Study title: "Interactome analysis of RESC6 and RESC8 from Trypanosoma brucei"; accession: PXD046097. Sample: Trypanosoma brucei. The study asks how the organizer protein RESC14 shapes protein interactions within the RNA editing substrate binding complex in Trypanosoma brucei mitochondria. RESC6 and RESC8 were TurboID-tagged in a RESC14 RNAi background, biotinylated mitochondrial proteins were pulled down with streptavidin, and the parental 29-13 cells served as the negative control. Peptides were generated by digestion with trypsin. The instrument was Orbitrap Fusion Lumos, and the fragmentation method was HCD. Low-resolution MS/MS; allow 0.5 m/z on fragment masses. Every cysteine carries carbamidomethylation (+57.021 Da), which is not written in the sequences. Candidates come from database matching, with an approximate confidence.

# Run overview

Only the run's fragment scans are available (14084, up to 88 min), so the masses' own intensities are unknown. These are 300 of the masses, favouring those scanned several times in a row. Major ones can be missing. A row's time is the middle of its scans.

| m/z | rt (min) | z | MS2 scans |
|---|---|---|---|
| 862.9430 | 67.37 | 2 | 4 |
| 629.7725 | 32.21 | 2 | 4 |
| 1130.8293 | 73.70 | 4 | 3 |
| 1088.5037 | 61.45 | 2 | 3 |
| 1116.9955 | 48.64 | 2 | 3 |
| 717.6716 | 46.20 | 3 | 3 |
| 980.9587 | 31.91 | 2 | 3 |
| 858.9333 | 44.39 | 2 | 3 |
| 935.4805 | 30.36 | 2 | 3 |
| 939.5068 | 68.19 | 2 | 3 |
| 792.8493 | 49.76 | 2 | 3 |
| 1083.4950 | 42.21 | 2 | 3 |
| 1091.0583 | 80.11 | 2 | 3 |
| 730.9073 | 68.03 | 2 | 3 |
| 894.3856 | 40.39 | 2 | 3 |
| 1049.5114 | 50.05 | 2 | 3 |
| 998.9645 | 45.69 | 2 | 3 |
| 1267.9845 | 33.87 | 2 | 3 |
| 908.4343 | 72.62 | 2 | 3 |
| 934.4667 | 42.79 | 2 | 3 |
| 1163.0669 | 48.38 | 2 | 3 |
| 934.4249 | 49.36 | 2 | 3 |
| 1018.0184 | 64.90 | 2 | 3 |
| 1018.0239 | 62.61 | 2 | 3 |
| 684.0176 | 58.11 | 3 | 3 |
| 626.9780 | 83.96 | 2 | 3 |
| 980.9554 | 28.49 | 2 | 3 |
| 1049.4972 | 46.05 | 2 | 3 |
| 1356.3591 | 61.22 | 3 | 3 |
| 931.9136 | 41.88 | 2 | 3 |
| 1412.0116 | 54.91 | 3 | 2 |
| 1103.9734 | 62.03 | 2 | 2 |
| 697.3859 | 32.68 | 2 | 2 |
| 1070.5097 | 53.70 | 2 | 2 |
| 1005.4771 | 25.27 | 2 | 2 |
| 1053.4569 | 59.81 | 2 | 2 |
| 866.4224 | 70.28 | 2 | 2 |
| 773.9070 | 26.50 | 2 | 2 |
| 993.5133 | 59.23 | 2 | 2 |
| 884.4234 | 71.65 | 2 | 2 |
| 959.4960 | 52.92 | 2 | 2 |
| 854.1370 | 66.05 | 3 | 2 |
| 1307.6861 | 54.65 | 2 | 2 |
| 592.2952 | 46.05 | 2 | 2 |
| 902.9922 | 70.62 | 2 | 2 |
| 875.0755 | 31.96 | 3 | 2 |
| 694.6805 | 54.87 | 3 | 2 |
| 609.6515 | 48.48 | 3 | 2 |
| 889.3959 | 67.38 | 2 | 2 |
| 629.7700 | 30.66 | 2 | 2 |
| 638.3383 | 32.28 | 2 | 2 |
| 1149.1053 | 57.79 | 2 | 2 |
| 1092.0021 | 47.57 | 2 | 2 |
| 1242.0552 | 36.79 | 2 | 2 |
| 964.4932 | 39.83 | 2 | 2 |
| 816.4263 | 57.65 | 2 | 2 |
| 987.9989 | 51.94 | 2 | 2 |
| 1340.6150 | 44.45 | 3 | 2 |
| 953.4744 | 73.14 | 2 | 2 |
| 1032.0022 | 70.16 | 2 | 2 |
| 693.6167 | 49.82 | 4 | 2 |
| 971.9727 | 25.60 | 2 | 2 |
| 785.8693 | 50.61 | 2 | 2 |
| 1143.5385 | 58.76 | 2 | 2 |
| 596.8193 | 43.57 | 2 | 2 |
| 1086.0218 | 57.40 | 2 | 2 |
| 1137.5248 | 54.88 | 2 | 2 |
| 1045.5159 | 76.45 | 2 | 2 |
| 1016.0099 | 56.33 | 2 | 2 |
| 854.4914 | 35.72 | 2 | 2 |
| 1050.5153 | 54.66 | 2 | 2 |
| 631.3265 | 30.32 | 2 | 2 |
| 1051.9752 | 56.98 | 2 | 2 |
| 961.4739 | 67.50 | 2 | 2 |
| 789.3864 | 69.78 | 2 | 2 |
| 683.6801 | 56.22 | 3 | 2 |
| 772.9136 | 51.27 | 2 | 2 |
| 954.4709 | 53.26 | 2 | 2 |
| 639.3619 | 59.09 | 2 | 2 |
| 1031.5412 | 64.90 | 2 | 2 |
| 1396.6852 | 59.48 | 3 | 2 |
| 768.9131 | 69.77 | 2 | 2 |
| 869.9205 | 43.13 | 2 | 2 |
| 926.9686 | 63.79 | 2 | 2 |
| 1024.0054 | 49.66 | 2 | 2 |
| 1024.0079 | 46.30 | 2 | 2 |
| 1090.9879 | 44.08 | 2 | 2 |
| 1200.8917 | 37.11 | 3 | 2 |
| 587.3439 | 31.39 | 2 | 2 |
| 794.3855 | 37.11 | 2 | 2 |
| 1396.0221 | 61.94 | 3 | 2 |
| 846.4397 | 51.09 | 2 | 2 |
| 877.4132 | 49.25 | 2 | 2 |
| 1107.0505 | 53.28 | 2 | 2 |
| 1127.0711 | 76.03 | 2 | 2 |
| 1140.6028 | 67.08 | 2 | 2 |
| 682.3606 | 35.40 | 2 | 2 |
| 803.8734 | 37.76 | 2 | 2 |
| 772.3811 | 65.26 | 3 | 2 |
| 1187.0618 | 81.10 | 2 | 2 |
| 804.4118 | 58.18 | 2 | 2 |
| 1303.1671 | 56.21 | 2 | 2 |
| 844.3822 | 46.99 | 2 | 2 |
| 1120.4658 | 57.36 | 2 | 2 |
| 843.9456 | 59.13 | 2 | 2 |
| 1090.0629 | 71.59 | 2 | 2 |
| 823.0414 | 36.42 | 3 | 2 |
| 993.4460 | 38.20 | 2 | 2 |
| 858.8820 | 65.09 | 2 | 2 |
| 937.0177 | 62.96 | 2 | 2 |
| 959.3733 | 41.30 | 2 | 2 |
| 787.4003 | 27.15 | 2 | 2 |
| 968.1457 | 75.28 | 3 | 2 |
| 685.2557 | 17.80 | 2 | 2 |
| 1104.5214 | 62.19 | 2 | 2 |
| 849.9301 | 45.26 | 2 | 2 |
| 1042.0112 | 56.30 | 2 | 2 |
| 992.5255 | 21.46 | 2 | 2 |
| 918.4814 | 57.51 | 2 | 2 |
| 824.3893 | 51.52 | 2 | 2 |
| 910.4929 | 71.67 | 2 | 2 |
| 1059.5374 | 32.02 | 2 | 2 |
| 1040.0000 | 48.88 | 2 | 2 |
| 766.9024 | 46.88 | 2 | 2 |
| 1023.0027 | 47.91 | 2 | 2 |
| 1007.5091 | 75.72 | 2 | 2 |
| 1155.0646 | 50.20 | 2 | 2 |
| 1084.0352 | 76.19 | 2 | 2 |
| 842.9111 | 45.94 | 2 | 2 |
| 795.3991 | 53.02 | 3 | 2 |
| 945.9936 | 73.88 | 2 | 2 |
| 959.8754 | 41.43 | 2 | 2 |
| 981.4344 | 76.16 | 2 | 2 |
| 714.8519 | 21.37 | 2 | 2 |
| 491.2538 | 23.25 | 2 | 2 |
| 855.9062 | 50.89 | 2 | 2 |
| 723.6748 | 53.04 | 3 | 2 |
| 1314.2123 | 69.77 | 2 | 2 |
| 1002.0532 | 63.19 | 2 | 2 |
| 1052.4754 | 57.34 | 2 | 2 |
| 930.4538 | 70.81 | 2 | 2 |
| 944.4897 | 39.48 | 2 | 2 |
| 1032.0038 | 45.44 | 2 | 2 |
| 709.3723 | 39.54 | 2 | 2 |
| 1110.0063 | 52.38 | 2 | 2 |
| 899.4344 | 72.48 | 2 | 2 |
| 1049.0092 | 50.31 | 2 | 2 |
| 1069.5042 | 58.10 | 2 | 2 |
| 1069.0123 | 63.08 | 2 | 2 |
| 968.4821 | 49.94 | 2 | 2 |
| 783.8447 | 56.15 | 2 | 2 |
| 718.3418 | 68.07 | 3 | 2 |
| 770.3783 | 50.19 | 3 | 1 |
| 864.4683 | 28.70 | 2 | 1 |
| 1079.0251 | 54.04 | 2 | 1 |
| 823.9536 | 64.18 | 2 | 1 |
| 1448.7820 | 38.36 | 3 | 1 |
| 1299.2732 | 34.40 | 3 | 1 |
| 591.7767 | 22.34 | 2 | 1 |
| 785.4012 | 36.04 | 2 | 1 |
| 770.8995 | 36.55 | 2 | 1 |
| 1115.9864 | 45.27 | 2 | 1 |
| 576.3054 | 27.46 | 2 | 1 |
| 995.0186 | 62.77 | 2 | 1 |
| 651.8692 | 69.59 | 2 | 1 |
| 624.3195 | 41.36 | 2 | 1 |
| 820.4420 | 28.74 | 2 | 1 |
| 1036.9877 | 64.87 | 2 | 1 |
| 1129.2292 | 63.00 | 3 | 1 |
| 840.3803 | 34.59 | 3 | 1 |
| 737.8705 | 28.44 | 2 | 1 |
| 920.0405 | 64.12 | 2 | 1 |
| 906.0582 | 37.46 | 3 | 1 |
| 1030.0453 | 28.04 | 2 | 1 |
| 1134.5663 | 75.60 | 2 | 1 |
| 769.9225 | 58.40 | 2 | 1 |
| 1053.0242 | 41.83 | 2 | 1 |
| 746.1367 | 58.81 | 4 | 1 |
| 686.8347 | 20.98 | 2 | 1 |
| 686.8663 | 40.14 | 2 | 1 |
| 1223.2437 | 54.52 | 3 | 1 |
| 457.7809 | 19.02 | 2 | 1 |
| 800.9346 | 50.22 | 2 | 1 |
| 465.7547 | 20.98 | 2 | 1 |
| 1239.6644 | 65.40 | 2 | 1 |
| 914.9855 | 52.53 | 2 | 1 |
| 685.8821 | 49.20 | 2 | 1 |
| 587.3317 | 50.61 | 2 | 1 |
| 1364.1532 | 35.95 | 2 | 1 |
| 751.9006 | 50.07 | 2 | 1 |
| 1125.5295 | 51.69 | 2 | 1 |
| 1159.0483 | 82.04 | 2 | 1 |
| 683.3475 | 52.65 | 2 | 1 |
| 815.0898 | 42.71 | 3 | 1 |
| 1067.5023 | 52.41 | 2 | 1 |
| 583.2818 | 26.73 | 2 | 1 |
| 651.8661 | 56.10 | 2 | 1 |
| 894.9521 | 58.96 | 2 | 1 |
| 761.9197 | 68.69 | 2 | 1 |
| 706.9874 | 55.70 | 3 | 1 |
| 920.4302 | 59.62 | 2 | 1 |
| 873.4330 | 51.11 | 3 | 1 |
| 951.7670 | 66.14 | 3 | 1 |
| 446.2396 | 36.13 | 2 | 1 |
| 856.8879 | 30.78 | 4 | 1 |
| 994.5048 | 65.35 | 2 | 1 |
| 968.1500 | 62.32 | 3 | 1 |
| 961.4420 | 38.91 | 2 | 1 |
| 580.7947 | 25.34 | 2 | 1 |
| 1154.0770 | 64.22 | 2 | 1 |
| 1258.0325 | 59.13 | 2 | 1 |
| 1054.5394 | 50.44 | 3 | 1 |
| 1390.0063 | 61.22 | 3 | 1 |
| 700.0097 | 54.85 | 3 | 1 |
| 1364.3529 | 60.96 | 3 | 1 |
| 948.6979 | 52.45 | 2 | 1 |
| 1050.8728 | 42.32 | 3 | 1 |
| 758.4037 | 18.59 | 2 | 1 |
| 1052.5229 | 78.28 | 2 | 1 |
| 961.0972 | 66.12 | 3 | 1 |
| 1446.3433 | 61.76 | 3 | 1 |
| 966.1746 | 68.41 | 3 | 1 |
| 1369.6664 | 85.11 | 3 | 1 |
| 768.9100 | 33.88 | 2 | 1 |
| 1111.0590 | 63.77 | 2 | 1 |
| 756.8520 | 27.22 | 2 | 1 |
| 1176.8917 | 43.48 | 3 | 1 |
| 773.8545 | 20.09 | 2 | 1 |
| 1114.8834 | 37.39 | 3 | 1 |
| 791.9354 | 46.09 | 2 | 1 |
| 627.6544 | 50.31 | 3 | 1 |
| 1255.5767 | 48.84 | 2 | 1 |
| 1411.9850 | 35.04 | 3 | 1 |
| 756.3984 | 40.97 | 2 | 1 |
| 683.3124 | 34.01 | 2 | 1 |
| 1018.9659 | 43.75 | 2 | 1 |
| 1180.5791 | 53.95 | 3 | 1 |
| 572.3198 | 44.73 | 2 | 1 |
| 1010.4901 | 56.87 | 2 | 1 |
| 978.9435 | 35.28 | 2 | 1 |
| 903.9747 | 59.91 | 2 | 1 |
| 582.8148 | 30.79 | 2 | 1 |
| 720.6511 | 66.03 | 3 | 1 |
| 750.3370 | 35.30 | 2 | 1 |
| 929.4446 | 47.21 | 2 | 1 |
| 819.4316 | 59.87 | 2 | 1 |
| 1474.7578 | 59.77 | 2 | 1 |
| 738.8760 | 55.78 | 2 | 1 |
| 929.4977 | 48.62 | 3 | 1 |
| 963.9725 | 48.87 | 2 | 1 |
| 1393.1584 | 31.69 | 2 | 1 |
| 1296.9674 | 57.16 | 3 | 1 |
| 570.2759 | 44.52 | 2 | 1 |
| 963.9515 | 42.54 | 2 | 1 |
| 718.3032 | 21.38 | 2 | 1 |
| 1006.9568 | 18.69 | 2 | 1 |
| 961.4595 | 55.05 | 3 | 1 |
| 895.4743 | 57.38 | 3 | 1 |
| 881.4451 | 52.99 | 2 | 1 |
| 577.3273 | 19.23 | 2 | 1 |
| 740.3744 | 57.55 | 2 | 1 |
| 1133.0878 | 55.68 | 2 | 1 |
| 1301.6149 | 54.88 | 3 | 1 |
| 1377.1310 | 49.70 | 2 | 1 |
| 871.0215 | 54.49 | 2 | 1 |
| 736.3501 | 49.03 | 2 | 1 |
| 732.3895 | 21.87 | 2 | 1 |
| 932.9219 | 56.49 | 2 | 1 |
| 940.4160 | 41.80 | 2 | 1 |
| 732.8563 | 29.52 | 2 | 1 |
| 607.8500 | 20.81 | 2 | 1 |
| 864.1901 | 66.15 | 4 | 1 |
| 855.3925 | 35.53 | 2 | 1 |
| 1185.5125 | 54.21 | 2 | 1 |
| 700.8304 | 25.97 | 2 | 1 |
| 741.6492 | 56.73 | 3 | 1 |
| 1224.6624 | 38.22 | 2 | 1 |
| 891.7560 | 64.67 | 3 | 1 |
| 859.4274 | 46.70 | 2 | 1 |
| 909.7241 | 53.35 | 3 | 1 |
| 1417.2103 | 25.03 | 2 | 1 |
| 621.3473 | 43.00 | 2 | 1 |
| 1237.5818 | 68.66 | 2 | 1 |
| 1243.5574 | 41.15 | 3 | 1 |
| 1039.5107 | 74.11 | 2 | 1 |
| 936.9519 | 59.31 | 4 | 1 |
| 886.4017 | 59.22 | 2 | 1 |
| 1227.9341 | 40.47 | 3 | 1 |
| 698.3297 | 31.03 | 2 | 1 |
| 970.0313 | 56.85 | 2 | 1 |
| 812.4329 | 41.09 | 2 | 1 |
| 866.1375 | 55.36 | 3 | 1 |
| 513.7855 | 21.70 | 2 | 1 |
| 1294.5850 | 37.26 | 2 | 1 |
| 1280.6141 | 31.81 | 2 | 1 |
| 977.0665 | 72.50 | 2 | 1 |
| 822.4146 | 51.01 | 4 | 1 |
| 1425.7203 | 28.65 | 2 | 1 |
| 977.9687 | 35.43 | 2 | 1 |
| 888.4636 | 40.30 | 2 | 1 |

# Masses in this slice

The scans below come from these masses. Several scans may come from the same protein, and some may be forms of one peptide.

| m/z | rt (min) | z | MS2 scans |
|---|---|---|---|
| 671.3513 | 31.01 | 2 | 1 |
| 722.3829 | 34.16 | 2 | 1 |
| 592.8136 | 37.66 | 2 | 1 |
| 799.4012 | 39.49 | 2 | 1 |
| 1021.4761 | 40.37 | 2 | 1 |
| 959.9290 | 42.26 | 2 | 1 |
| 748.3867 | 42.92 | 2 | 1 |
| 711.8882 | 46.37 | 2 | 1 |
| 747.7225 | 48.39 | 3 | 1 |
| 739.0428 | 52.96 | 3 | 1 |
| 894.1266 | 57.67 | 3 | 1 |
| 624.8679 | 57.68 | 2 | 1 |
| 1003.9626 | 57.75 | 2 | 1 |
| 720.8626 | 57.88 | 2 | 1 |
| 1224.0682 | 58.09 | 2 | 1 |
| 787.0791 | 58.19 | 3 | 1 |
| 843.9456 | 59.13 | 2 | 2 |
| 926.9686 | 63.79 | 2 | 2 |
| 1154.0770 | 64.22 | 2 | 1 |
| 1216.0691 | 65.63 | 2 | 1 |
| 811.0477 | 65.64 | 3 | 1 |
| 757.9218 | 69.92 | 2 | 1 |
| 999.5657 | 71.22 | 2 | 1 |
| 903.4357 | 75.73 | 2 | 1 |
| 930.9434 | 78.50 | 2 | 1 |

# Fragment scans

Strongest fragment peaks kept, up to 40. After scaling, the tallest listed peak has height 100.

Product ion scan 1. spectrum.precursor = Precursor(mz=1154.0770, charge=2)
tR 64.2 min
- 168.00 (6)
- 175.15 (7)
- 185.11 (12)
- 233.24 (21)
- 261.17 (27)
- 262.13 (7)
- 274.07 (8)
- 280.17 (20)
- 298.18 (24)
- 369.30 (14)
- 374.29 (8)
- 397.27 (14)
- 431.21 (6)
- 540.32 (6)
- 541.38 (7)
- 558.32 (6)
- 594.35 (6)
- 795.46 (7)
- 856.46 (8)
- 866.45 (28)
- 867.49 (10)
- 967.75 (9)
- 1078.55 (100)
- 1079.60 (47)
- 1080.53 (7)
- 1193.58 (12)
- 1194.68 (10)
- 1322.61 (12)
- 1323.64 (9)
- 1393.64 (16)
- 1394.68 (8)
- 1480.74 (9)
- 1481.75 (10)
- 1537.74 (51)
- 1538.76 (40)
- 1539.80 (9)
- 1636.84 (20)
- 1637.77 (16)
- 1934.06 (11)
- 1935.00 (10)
Shortlist: {"FLLPSLVGSAEDPDANSYGAQR": "99%"}
Peak identities: 175.15: y1, 431.21: y4, 594.35: y5, 795.46: y7, 866.45: y8, 1078.55: y10, 1193.58: y11, 1322.61: y12, 1393.64: y13, 1480.74: y14, 1537.74: y15, 1636.84: y16, 261.17: b2, 558.32: b5, 540.32: b5-H2O, 541.38: b5-NH3, 233.24: a2, 967.75: y19(2+) or b10-H2O, 1934.06: b19 or y19, 867.49: y8 M+1, 1079.60: y10 M+1, 1194.68: y11 M+1, 1323.64: y12 M+1, 1394.68: y13 M+1, 1481.75: y14 M+1, 1538.76: y15 M+1, 1637.77: y16 M+1

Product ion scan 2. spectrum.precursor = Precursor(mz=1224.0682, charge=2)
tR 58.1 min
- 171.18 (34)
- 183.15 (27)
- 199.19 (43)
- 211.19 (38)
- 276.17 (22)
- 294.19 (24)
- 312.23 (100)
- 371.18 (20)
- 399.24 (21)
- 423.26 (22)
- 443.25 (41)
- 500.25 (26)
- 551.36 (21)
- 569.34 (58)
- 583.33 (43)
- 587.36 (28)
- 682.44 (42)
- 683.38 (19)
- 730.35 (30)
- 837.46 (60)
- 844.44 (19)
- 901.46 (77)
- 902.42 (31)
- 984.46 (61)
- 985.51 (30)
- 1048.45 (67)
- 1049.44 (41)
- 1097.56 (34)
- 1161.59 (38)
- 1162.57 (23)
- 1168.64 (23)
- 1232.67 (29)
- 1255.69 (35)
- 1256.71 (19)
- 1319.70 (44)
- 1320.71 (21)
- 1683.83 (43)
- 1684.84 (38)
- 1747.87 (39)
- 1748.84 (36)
Shortlist: {"TPIMGSIGDQQSALFGNM(ox)CFEK": "99%"}
Peak identities: 276.17: y2, 423.26: y3, 583.33: y4, 730.35: y5, 844.44: y6, 901.46: y7, 1048.45: y8, 1161.59: y9, 1232.67: y10, 1319.70: y11, 1747.87: y15, 199.19: b2, 312.23: b3, 443.25: b4, 500.25: b5, 587.36: b6, 294.19: b3-H2O, 569.34: b6-H2O, 682.44: b7-H2O, 171.18: a2, 683.38: b7-H2O M+1, 902.42: y7 M+1, 1049.44: y8 M+1, 1162.57: y9 M+1, 1320.71: y11 M+1, 1748.84: y15 M+1

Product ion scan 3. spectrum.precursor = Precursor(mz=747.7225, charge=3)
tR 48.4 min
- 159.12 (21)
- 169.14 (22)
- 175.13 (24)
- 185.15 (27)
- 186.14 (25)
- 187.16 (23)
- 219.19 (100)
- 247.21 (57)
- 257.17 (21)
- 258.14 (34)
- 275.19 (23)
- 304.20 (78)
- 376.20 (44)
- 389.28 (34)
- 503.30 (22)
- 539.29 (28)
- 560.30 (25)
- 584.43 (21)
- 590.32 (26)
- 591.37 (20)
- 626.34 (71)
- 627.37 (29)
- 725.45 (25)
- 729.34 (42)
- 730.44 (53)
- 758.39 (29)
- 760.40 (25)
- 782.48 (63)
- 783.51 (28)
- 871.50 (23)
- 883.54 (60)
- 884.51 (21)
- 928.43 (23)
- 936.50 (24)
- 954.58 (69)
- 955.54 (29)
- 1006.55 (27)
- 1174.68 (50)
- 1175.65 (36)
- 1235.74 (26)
Shortlist: {"VFGISSGKDDPAIATGVSYTQK": "99%"}
Peak identities: 275.19: y2, 376.20: y3, 539.29: y4, 626.34: y5, 725.45: y6, 782.48: y7, 883.54: y8, 954.58: y9, 1235.74: y12, 247.21: b2, 304.20: b3, 1006.55: b10, 1174.68: b12, 730.44: b15(2+), 257.17: y2-H2O, 936.50: y9-H2O, 758.39: b8-H2O, 219.19: a2, 627.37: y5 M+1, 783.51: y7 M+1, 884.51: y8 M+1, 955.54: y9 M+1, 1175.65: b12 M+1

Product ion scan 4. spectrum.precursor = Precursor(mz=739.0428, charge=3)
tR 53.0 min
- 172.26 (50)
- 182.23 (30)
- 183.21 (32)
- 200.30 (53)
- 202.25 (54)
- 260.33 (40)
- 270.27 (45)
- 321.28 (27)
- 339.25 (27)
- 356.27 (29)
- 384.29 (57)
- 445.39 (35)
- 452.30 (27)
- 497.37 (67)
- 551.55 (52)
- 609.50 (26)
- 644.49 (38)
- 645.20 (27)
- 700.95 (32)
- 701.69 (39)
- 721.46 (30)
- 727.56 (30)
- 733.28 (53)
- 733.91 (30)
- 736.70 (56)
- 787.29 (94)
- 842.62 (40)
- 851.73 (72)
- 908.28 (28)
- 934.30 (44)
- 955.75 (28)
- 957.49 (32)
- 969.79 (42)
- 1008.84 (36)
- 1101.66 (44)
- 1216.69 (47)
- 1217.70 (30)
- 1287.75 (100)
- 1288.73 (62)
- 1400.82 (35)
Shortlist: {"QASNLETAIADAEQRGDNALK": "99%"}
Peak identities: 260.33: y2, 445.39: y4, 1101.66: y10, 551.55: y10(2+), 1216.69: y11, 1287.75: y12, 644.49: y12(2+), 1400.82: y13, 700.95: y13(2+), 736.70: y14(2+), 787.29: y15(2+), 851.73: y16(2+), 908.28: y17(2+), 1008.84: y19(2+), 200.30: b2, 182.23: b2-H2O, 183.21: b2-NH3, 384.29: b4-NH3, 497.37: b5-NH3, 172.26: a2, 727.56: y14-H2O(2+) or b7-NH3, 733.28: parent-H2O(3+), 1217.70: y11 M+1, 1288.73: y12 M+1

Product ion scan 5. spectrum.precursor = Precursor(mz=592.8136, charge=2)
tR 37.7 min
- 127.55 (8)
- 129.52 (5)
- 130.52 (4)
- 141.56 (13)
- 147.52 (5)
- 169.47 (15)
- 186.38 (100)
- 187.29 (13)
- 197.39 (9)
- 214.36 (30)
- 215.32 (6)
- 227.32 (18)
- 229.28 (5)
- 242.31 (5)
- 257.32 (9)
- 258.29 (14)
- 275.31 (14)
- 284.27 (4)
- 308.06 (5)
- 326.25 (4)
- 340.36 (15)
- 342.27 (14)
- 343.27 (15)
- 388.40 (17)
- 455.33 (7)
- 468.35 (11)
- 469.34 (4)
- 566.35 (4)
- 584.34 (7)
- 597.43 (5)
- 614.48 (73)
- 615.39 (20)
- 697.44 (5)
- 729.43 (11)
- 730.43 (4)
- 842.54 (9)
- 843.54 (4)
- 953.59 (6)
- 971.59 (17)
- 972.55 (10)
Shortlist: no reliable match

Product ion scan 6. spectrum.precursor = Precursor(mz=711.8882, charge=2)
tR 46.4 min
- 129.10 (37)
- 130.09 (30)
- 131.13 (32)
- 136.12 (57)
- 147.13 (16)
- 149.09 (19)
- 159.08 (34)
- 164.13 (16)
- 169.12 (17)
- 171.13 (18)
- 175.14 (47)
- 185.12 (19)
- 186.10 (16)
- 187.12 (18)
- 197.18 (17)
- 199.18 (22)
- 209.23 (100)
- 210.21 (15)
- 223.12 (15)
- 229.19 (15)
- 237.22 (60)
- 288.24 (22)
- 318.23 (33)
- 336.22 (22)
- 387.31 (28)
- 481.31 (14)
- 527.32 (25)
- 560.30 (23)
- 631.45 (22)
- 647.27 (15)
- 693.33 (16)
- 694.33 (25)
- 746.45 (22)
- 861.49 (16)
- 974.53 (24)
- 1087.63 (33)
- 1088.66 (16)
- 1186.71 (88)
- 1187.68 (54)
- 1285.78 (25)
Shortlist: {"HVVILDDEDIVR": "99%"}
Peak identities: 175.14: y1, 387.31: y3, 631.45: y5, 746.45: y6, 861.49: y7, 974.53: y8, 1087.63: y9, 1186.71: y10, 1285.78: y11, 237.22: b2, 336.22: b3, 318.23: b3-H2O, 209.23: a2, 1088.66: y9 M+1, 1187.68: y10 M+1

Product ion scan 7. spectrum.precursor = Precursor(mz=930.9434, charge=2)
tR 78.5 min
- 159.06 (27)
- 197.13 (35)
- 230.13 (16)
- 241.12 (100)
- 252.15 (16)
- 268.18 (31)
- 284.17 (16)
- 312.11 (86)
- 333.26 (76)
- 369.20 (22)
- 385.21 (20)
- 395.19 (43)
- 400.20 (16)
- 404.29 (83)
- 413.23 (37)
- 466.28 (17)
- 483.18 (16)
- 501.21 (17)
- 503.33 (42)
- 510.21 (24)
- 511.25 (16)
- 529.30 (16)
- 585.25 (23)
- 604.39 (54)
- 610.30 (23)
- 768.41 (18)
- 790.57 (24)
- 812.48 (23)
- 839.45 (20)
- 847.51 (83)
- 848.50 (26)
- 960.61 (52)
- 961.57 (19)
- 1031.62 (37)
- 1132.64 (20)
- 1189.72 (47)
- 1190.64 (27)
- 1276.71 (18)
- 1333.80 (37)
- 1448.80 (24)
Shortlist: not identified

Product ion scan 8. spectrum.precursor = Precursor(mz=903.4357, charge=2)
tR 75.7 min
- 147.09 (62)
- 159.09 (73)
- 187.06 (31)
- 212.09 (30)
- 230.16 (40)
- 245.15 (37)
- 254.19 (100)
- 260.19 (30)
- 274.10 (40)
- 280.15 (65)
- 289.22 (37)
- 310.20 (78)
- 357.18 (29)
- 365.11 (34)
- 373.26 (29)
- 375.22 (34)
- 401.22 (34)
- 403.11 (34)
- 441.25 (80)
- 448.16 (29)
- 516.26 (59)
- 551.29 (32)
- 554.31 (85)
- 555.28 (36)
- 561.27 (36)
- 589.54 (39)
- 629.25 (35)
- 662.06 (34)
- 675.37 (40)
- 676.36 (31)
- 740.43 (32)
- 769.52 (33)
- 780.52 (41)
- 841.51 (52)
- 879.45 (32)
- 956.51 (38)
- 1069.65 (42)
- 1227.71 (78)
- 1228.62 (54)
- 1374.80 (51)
Shortlist: {"GTLCFGTIDTWLMYK": "99%"}
Peak identities: 147.09: y1, 310.20: y2, 441.25: y3, 554.31: y4, 740.43: y5, 841.51: y6, 956.51: y7, 1069.65: y8, 1227.71: y10, 1374.80: y11, 254.19: b3-H2O, 561.27: b5-H2O, 551.29: a5, 555.28: y4 M+1, 1228.62: y10 M+1

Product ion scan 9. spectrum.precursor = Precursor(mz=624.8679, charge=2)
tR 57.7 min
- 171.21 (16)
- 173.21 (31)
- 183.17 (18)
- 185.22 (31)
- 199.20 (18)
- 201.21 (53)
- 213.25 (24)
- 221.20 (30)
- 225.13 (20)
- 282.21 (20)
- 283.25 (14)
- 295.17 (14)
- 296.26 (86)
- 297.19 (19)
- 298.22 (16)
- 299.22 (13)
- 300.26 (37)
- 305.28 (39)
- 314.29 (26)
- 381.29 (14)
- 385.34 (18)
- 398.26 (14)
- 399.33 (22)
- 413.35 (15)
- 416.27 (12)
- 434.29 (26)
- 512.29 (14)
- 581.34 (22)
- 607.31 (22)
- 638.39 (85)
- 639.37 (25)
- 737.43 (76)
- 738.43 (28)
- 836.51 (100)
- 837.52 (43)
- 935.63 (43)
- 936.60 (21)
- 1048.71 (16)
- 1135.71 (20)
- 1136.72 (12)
Shortlist: {"ISLVVVGFEGTK": "99%"}
Peak identities: 305.28: y3, 434.29: y4, 581.34: y5, 638.39: y6, 737.43: y7, 836.51: y8, 935.63: y9, 1048.71: y10, 1135.71: y11, 201.21: b2, 314.29: b3, 413.35: b4, 512.29: b5, 416.27: y4-H2O, 183.17: b2-H2O, 296.26: b3-H2O, 173.21: a2, 385.34: a4, 639.37: y6 M+1, 738.43: y7 M+1, 837.52: y8 M+1, 936.60: y9 M+1, 1136.72: y11 M+1

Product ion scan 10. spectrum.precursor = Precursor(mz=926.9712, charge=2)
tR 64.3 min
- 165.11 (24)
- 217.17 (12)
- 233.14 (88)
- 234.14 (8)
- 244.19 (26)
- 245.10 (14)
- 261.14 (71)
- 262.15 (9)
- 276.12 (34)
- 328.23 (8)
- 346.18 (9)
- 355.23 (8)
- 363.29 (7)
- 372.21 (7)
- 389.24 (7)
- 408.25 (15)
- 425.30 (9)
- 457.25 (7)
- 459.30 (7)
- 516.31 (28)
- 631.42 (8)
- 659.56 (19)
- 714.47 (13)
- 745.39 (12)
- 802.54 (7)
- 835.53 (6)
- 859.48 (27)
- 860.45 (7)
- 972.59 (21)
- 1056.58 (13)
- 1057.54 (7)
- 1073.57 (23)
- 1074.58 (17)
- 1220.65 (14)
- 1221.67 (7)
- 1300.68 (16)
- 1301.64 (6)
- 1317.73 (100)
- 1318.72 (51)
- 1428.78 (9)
Shortlist: {"FIFQPFTLNNDGSQPK": "99%"}
Peak identities: 244.19: y2, 372.21: y3, 459.30: y4, 516.31: y5, 631.42: y6, 745.39: y7, 859.48: y8, 972.59: y9, 1073.57: y10, 1220.65: y11, 1317.73: y12, 659.56: y12(2+), 261.14: b2, 408.25: b3, 355.23: y3-NH3, 1056.58: y10-NH3, 1300.68: y12-NH3, 1428.78: y13-NH3, 714.47: y13-H2O(2+), 233.14: a2, 860.45: y8 M+1, 1057.54: y10-NH3 M+1, 1074.58: y10 M+1, 1221.67: y11 M+1, 1301.64: y12-NH3 M+1, 1318.72: y12 M+1

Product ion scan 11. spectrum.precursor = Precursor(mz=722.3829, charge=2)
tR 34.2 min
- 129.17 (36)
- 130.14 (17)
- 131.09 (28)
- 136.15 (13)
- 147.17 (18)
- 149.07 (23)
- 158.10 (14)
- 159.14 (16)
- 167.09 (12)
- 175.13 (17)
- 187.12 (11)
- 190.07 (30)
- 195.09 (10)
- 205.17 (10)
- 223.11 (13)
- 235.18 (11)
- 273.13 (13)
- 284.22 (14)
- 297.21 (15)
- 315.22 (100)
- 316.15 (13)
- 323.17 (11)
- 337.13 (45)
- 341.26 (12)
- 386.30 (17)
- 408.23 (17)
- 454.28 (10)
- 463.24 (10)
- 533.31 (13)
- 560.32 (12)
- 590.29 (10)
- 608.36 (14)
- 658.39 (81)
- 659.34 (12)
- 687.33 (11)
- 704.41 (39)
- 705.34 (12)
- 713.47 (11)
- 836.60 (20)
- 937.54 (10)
Shortlist: {"SQGPHTPWVLGHK": "99%"}
Peak identities: 147.17: y1, 284.22: y2, 341.26: y3, 454.28: y4, 836.60: y7, 937.54: y8, 273.13: b3, 608.36: b6, 129.17: y1-H2O, 323.17: y3-H2O, 590.29: b6-H2O, 687.33: b7-H2O, 713.47: parent-H2O(2+), 159.14: immonium W

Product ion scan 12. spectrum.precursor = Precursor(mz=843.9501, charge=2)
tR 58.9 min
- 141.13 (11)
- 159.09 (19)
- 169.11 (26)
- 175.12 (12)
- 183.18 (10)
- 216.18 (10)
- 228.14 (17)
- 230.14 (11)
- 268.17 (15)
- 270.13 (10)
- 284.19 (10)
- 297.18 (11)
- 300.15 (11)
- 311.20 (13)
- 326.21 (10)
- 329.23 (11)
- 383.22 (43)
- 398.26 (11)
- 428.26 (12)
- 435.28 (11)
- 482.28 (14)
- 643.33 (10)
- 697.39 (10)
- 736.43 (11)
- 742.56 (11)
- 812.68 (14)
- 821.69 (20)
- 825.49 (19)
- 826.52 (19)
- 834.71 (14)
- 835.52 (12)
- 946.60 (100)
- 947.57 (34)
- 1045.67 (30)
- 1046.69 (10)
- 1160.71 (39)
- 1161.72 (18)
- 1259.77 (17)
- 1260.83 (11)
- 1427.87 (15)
Shortlist: {"AGMPAVDVPISTLPYR": "99%"}
Peak identities: 175.12: y1, 435.28: y3, 736.43: y6, 946.60: y8, 1045.67: y9, 1160.71: y10, 1259.77: y11, 1427.87: y13, 428.26: b5, 329.23: a4, 947.57: y8 M+1, 1046.69: y9 M+1, 1161.72: y10 M+1, 1260.83: y11 M+1

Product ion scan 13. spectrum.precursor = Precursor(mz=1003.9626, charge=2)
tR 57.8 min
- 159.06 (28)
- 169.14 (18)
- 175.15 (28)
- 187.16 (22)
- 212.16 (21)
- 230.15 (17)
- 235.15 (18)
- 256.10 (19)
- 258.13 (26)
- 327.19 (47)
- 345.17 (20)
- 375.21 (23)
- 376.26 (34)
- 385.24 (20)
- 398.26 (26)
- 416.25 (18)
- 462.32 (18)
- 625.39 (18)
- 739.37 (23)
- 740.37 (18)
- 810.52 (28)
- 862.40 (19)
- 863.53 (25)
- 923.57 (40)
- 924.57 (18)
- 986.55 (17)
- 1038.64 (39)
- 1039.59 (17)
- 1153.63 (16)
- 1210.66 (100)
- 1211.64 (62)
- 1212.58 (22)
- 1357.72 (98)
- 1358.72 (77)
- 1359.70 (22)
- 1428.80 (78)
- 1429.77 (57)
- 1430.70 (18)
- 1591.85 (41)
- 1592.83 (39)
Shortlist: {"ADASAYAFGDDLANYSSLR": "99%"}
Peak identities: 175.15: y1, 375.21: y3, 462.32: y4, 625.39: y5, 739.37: y6, 810.52: y7, 923.57: y8, 1038.64: y9, 1153.63: y10, 1210.66: y11, 1357.72: y12, 1428.80: y13, 1591.85: y14, 187.16: b2, 258.13: b3, 345.17: b4, 416.25: b5, 169.14: b2-H2O, 327.19: b4-H2O, 398.26: b5-H2O, 159.06: a2, 230.15: a3, 924.57: y8 M+1, 1039.59: y9 M+1, 1211.64: y11 M+1, 1358.72: y12 M+1, 1429.77: y13 M+1, 1592.83: y14 M+1

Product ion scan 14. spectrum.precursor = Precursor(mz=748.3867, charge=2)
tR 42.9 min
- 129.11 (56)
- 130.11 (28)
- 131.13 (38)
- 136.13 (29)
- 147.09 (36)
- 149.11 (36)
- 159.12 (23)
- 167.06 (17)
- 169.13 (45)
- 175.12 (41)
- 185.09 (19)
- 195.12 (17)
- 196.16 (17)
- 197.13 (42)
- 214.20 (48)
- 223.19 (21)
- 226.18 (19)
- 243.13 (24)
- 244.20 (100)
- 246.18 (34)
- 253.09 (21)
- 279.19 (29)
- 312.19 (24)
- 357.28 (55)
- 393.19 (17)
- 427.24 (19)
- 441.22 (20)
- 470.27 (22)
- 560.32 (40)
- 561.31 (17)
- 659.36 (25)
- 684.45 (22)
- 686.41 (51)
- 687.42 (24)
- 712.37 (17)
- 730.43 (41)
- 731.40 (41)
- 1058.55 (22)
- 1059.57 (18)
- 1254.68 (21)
Shortlist: {"QLPVDDAAPVEDVK": "90%"}
Peak identities: 147.09: y1, 246.18: y2, 686.41: y6, 1058.55: y10, 1254.68: y12, 684.45: y13(2+), 129.11: y1-H2O, 214.20: a2, 687.42: y6 M+1, 1059.57: y10 M+1

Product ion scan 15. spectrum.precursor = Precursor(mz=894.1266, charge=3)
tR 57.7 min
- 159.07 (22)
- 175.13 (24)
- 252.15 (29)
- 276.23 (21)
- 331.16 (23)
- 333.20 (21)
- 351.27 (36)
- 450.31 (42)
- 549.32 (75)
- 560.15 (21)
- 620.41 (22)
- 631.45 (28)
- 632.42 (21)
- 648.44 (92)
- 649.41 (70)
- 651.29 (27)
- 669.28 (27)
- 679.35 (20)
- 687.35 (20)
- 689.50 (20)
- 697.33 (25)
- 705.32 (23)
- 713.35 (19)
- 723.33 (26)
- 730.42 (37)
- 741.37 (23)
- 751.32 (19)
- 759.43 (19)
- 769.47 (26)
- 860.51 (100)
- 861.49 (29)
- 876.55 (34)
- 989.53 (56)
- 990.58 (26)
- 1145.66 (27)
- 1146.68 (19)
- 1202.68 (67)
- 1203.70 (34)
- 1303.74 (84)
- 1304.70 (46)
Shortlist: {"HNVVVVPFGGGTNVTGGVEPNPFETR": "99%"}
Peak identities: 175.13: y1, 276.23: y2, 649.41: y5, 860.51: y7, 989.53: y8, 1145.66: y10, 1202.68: y11, 1303.74: y12, 252.15: b2, 351.27: b3, 450.31: b4, 549.32: b5, 648.44: b6, 689.50: b14(2+), 333.20: b3-H2O, 620.41: a6, 861.49: y7 M+1, 990.58: y8 M+1, 1203.70: y11 M+1, 1304.70: y12 M+1

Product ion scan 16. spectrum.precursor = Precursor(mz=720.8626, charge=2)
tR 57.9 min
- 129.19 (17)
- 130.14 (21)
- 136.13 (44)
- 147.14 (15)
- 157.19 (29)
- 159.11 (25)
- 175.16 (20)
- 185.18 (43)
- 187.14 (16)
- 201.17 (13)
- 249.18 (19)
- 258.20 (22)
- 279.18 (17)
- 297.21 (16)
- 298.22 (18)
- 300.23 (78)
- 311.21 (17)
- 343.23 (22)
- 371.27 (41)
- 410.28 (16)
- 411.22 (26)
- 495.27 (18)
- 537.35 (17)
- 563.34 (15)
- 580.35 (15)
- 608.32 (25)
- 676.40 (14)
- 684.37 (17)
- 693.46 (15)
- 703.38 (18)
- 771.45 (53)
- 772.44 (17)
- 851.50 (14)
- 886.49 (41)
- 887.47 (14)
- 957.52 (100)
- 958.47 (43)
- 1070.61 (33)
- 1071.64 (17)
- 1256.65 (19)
Shortlist: {"LADAIADSFGSFAR": "99%"}
Peak identities: 175.16: y1, 684.37: y6, 771.45: y7, 886.49: y8, 957.52: y9, 1070.61: y10, 1256.65: y12, 185.18: b2, 300.23: b3, 371.27: b4, 343.23: a4, 157.19: a2 or y1-H2O, 537.35: y5 or b6-H2O, 772.44: y7 M+1, 887.47: y8 M+1, 958.47: y9 M+1, 1071.64: y10 M+1

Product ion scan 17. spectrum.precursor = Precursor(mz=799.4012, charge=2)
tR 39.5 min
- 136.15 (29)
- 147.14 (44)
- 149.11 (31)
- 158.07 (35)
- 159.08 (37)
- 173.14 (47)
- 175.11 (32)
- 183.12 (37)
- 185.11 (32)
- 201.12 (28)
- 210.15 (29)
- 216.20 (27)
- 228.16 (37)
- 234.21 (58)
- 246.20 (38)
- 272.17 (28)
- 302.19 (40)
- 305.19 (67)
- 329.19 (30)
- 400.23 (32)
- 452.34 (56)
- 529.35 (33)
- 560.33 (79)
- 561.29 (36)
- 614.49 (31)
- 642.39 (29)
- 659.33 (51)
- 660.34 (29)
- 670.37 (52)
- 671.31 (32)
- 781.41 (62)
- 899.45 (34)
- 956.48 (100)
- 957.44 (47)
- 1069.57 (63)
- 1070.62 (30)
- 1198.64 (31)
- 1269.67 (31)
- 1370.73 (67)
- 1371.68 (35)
Shortlist: {"KVTAELGGGDSMFASK": "99%"}
Peak identities: 147.14: y1, 234.21: y2, 305.19: y3, 452.34: y4, 670.37: y6, 899.45: y9, 956.48: y10, 1069.57: y11, 1198.64: y12, 1269.67: y13, 1370.73: y14, 228.16: b2, 329.19: b3, 400.23: b4, 529.35: b5, 642.39: b6, 216.20: y2-H2O, 210.15: b2-H2O, 957.44: y10 M+1, 1070.62: y11 M+1, 1371.68: y14 M+1

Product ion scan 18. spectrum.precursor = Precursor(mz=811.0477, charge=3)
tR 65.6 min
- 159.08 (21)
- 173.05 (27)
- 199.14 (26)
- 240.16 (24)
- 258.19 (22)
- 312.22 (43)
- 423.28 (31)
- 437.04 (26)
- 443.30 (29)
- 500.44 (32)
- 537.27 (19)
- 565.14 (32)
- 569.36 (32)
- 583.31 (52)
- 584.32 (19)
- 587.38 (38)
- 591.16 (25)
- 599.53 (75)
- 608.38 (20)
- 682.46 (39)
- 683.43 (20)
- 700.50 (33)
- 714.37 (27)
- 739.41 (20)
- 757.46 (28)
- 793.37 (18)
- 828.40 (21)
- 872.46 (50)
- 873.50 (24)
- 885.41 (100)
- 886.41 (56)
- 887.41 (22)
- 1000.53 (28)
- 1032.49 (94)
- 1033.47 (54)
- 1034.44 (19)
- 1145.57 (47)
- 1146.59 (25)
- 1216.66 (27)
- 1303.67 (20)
Compared with scan 2, the neutral mass is about 16.00 Da lighter. The peaks in common include scan 2's b2, b3, b4, b5, b6, y3 and y4. Moved by the same mass: that scan's y5 to 714.37, y6 to 828.40, y7 to 885.41, y8 to 1032.49, y9 to 1145.57.
Shortlist: {"TPIMGSIGDQQSALFGNMCFEK": "98%"}
Peak identities: 423.28: y3, 583.31: y4, 714.37: y5, 828.40: y6, 885.41: y7, 1032.49: y8, 1145.57: y9, 1216.66: y10, 1303.67: y11, 199.14: b2, 312.22: b3, 443.30: b4, 500.44: b5, 587.38: b6, 757.46: b8, 872.46: b9, 437.04: b9(2+), 1000.53: b10, 565.14: b11(2+), 608.38: b12(2+), 258.19: y2-H2O, 569.36: b6-H2O, 682.46: b7-H2O, 739.41: b8-H2O, 599.53: b12-H2O(2+), 793.37: b16-H2O(2+), 700.50: b14(2+) or b7, 584.32: y4 M+1, 683.43: b7-H2O M+1, 873.50: b9 M+1, 886.41: y7 M+1, 1033.47: y8 M+1, 1146.59: y9 M+1

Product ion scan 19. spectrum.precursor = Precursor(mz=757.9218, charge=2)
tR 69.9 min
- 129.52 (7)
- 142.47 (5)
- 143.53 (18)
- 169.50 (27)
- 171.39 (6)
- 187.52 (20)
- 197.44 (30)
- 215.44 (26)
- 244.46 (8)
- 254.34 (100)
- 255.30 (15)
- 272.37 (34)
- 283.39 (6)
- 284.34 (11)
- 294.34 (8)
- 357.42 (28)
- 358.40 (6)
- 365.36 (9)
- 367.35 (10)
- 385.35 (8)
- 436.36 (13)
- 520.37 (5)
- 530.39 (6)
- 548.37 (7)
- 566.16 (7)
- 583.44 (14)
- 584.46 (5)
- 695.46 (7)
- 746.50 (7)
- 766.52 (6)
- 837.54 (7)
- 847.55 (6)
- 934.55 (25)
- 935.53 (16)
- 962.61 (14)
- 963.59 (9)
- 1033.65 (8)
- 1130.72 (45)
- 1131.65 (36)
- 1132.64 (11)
Shortlist: {"ITGLPVSTYFAAFK": "99%"}
Peak identities: 294.34: y2, 365.36: y3, 436.36: y4, 583.44: y5, 746.50: y6, 847.55: y7, 934.55: y8, 1033.65: y9, 1130.72: y10, 566.16: y10(2+), 215.44: b2, 272.37: b3, 385.35: b4, 254.34: b3-H2O, 367.35: b4-H2O, 357.42: a4, 584.46: y5 M+1, 935.53: y8 M+1, 1131.65: y10 M+1

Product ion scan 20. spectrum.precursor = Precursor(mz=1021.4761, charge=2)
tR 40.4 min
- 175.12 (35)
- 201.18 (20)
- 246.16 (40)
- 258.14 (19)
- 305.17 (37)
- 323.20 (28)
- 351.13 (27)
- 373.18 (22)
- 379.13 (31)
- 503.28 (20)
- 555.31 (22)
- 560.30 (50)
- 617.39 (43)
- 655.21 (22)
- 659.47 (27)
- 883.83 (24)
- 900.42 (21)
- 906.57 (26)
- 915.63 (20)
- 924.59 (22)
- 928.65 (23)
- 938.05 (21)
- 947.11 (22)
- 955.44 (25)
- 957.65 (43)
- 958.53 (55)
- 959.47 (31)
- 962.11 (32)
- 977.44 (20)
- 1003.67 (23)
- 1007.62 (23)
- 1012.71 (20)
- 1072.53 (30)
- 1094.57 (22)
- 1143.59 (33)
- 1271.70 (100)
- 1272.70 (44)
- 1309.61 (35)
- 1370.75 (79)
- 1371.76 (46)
Shortlist: {"AEGADEVVGAANPEDNLGASR": "99%"}
Peak identities: 175.12: y1, 503.28: y5, 617.39: y6, 958.53: y9, 1072.53: y10, 1143.59: y11, 1271.70: y13, 1370.75: y14, 201.18: b2, 258.14: b3, 373.18: y4-NH3, 555.31: b6-H2O, 1012.71: parent-H2O(2+), 959.47: y9 M+1, 1272.70: y13 M+1, 1371.76: y14 M+1

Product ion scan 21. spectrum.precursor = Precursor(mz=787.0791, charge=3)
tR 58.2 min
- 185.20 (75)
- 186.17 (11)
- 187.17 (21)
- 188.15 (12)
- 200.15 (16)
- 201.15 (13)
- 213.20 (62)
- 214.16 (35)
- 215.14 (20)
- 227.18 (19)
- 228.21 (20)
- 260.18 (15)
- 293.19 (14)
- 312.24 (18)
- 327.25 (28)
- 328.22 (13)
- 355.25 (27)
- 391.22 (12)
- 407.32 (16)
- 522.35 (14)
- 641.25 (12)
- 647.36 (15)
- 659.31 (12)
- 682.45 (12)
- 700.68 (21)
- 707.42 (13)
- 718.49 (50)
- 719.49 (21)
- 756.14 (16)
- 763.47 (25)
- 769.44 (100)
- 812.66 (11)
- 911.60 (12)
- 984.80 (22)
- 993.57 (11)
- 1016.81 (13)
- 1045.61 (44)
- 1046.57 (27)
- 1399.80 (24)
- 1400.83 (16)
Shortlist: {"VLVNLYEEPEKPDDPVDFIK": "90%"}
Peak identities: 260.18: y2, 407.32: y3, 522.35: y4, 718.49: y6, 1045.61: y9, 1399.80: y12, 700.68: y12(2+), 213.20: b2, 312.24: b3, 756.14: y13-H2O(2+), 812.66: b14-H2O(2+), 185.20: a2, 719.49: y6 M+1, 1046.57: y9 M+1, 1400.83: y12 M+1

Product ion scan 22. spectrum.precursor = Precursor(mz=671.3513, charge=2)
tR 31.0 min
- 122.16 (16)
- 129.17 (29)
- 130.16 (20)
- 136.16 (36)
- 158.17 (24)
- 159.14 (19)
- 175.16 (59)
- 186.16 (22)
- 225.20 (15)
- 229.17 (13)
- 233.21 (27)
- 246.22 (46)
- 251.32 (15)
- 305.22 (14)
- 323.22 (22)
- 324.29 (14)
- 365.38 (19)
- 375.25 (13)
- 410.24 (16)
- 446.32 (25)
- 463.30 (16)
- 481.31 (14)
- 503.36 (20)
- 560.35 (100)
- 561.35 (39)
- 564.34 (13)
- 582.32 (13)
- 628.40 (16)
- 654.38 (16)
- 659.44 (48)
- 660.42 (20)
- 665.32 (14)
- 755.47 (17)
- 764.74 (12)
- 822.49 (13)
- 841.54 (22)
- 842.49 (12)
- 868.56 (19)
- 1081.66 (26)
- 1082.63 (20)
Shortlist: {"PYGGVLSHEQVR": "70%", "anything else": "30%"}
Peak identities: 175.16: y1, 755.47: y6, 868.56: y7, 1081.66: y10, 375.25: b4, 158.17: y1-NH3, 233.21: a2, 446.32: a5, 136.16: immonium Y, 1082.63: y10 M+1

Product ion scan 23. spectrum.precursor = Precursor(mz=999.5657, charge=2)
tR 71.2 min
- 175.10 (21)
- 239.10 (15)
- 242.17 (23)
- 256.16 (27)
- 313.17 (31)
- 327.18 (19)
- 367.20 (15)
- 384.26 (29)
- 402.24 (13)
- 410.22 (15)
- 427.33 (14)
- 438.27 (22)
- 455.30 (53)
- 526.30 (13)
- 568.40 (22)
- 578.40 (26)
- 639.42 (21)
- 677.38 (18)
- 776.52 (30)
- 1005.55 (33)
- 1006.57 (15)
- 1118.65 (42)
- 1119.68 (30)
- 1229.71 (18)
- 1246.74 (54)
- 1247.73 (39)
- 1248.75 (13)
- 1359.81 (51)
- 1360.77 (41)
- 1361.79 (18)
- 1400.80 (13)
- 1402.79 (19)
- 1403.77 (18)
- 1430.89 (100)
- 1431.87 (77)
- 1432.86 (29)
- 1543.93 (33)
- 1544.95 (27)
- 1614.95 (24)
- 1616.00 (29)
Shortlist: {"AALQAIALQLNDVVGSMKR": "99%"}
Peak identities: 175.10: y1, 578.40: y5, 677.38: y6, 776.52: y7, 1005.55: y9, 1118.65: y10, 1246.74: y11, 1359.81: y12, 1430.89: y13, 1543.93: y14, 1614.95: y15, 256.16: b3, 384.26: b4, 455.30: b5, 568.40: b6, 639.42: b7, 1229.71: y11-NH3, 367.20: b4-NH3, 438.27: b5-NH3, 1402.79: b14-H2O, 427.33: a5, 1006.57: y9 M+1, 1119.68: y10 M+1, 1247.73: y11 M+1, 1360.77: y12 M+1, 1403.77: b14-H2O M+1, 1431.87: y13 M+1, 1544.95: y14 M+1, 1616.00: y15 M+1

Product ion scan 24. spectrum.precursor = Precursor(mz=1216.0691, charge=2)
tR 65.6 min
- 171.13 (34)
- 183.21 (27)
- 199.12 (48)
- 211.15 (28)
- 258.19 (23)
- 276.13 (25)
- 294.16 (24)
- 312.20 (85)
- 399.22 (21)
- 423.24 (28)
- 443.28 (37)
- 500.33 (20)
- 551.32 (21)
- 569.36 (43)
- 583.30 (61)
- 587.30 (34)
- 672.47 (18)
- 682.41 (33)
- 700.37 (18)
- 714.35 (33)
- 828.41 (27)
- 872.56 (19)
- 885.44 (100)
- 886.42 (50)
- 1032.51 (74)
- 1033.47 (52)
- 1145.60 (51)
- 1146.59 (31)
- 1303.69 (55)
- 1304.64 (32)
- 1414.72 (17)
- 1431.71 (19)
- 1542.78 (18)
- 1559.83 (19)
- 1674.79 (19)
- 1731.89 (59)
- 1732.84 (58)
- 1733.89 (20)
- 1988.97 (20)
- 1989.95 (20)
Same neutral mass as scan 18, at another charge and at about the same time. Shared peaks include scan 18's y3, y4, y5, y6, y7, y8, y9 and y11.
Shortlist: {"TPIMGSIGDQQSALFGNMCFEK": "99%"}
Peak identities: 276.13: y2, 423.24: y3, 583.30: y4, 714.35: y5, 828.41: y6, 885.44: y7, 1032.51: y8, 1145.60: y9, 1303.69: y11, 1431.71: y12, 1559.83: y13, 1674.79: y14, 1731.89: y15, 1988.97: y18, 199.12: b2, 312.20: b3, 443.28: b4, 500.33: b5, 587.30: b6, 700.37: b7, 872.56: b9, 258.19: y2-H2O, 1414.72: y12-NH3, 1542.78: y13-NH3, 294.16: b3-H2O, 569.36: b6-H2O, 682.41: b7-H2O, 171.13: a2, 672.47: a7, 886.42: y7 M+1, 1033.47: y8 M+1, 1146.59: y9 M+1, 1304.64: y11 M+1, 1732.84: y15 M+1, 1989.95: y18 M+1

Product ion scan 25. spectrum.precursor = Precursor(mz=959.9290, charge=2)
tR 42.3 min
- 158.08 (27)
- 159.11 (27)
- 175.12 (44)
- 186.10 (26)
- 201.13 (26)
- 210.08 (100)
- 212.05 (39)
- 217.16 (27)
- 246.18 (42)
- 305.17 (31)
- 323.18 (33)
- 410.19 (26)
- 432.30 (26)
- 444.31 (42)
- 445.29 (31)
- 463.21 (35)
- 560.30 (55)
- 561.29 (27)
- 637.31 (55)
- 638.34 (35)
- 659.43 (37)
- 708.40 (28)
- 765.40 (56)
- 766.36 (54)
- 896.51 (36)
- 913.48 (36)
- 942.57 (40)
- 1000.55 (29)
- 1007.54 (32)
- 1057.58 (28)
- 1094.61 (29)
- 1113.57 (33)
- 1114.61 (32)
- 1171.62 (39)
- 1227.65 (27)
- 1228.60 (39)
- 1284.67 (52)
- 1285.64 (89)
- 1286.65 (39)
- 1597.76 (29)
Shortlist: none found

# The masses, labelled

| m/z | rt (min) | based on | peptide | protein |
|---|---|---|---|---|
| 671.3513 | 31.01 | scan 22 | PYGGVLSHEQVR (uncertain) | 60S ribosomal protein L34, putative (Q383V6), if the peptide is right |
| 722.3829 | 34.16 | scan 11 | SQGPHTPWVLGHK | 60S ribosomal protein L34, putative (Q383V6) |
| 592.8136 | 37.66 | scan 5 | unknown | - |
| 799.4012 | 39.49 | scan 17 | KVTAELGGGDSMFASK | GK |
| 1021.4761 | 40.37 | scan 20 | AEGADEVVGAANPEDNLGASR | Tb08.26A17.70 |
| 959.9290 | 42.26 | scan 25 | unknown | - |
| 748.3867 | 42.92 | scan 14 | QLPVDDAAPVEDVK | Leucine-rich repeat protein (LRRP) (Q380Z8) |
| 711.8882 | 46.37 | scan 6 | HVVILDDEDIVR | Tb07.29K4.130 |
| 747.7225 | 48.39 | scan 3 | VFGISSGKDDPAIATGVSYTQK | Choline dehydrogenase, putative (Q38CJ1) |
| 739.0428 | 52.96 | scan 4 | QASNLETAIADAEQRGDNALK | - |
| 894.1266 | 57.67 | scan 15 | HNVVVVPFGGGTNVTGGVEPNPFETR | Alkyldihydroxyacetonephosphate synthase (O97157) |
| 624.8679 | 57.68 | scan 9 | ISLVVVGFEGTK | Alkyldihydroxyacetonephosphate synthase (O97157) |
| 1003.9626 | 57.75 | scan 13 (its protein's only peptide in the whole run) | ADASAYAFGDDLANYSSLR | Tb08.11J15.140 (rests on one peptide) |
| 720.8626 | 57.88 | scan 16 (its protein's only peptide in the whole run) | LADAIADSFGSFAR | Superoxide dismutase (Q381J5) (rests on one peptide) |
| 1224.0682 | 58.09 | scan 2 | TPIMGSIGDQQSALFGNM(ox)CFEK | GK |
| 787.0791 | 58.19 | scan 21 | VLVNLYEEPEKPDDPVDFIK | c-Myc-binding protein (Q38E79) |
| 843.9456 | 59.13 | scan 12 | AGMPAVDVPISTLPYR | Tb08.26A17.70 |
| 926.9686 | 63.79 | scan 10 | FIFQPFTLNNDGSQPK | Choline dehydrogenase, putative (Q38CJ1) |
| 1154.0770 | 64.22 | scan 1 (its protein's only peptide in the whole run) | FLLPSLVGSAEDPDANSYGAQR | EF-hand domain-containing protein (Q38F99) (rests on one peptide) |
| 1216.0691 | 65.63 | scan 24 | TPIMGSIGDQQSALFGNMCFEK | GK |
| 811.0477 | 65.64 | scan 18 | TPIMGSIGDQQSALFGNMCFEK | GK |
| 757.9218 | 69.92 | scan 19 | ITGLPVSTYFAAFK | GK |
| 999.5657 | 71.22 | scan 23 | AALQAIALQLNDVVGSMKR | GK |
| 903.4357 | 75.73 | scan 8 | GTLCFGTIDTWLMYK | GK |
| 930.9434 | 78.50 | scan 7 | unknown | - |

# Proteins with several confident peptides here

- Scans 2, 8, 17, 18, 19, 23 and 24: 5 peptides of Glycerol kinase, glycosomal (GK, Q9NJP9). These scans cover residues 115-144, 162-176, 246-267 and 390-408 of its 512 residues.
- Scans 3 and 10: 2 peptides of Choline dehydrogenase, putative (Tb10.70.7840, Q38CJ1). These scans cover residues 231-252 and 359-374 of its 525 residues.
- Scans 9 and 15: 2 peptides of Alkyldihydroxyacetonephosphate synthase (O97157). These scans cover residues 152-177 and 385-396 of its 613 residues.
- Scans 12 and 20: 2 peptides of Uncharacterized protein (Tb08.26A17.70, Q57XG0). These scans cover residues 122-142 and 191-206 of its 219 residues.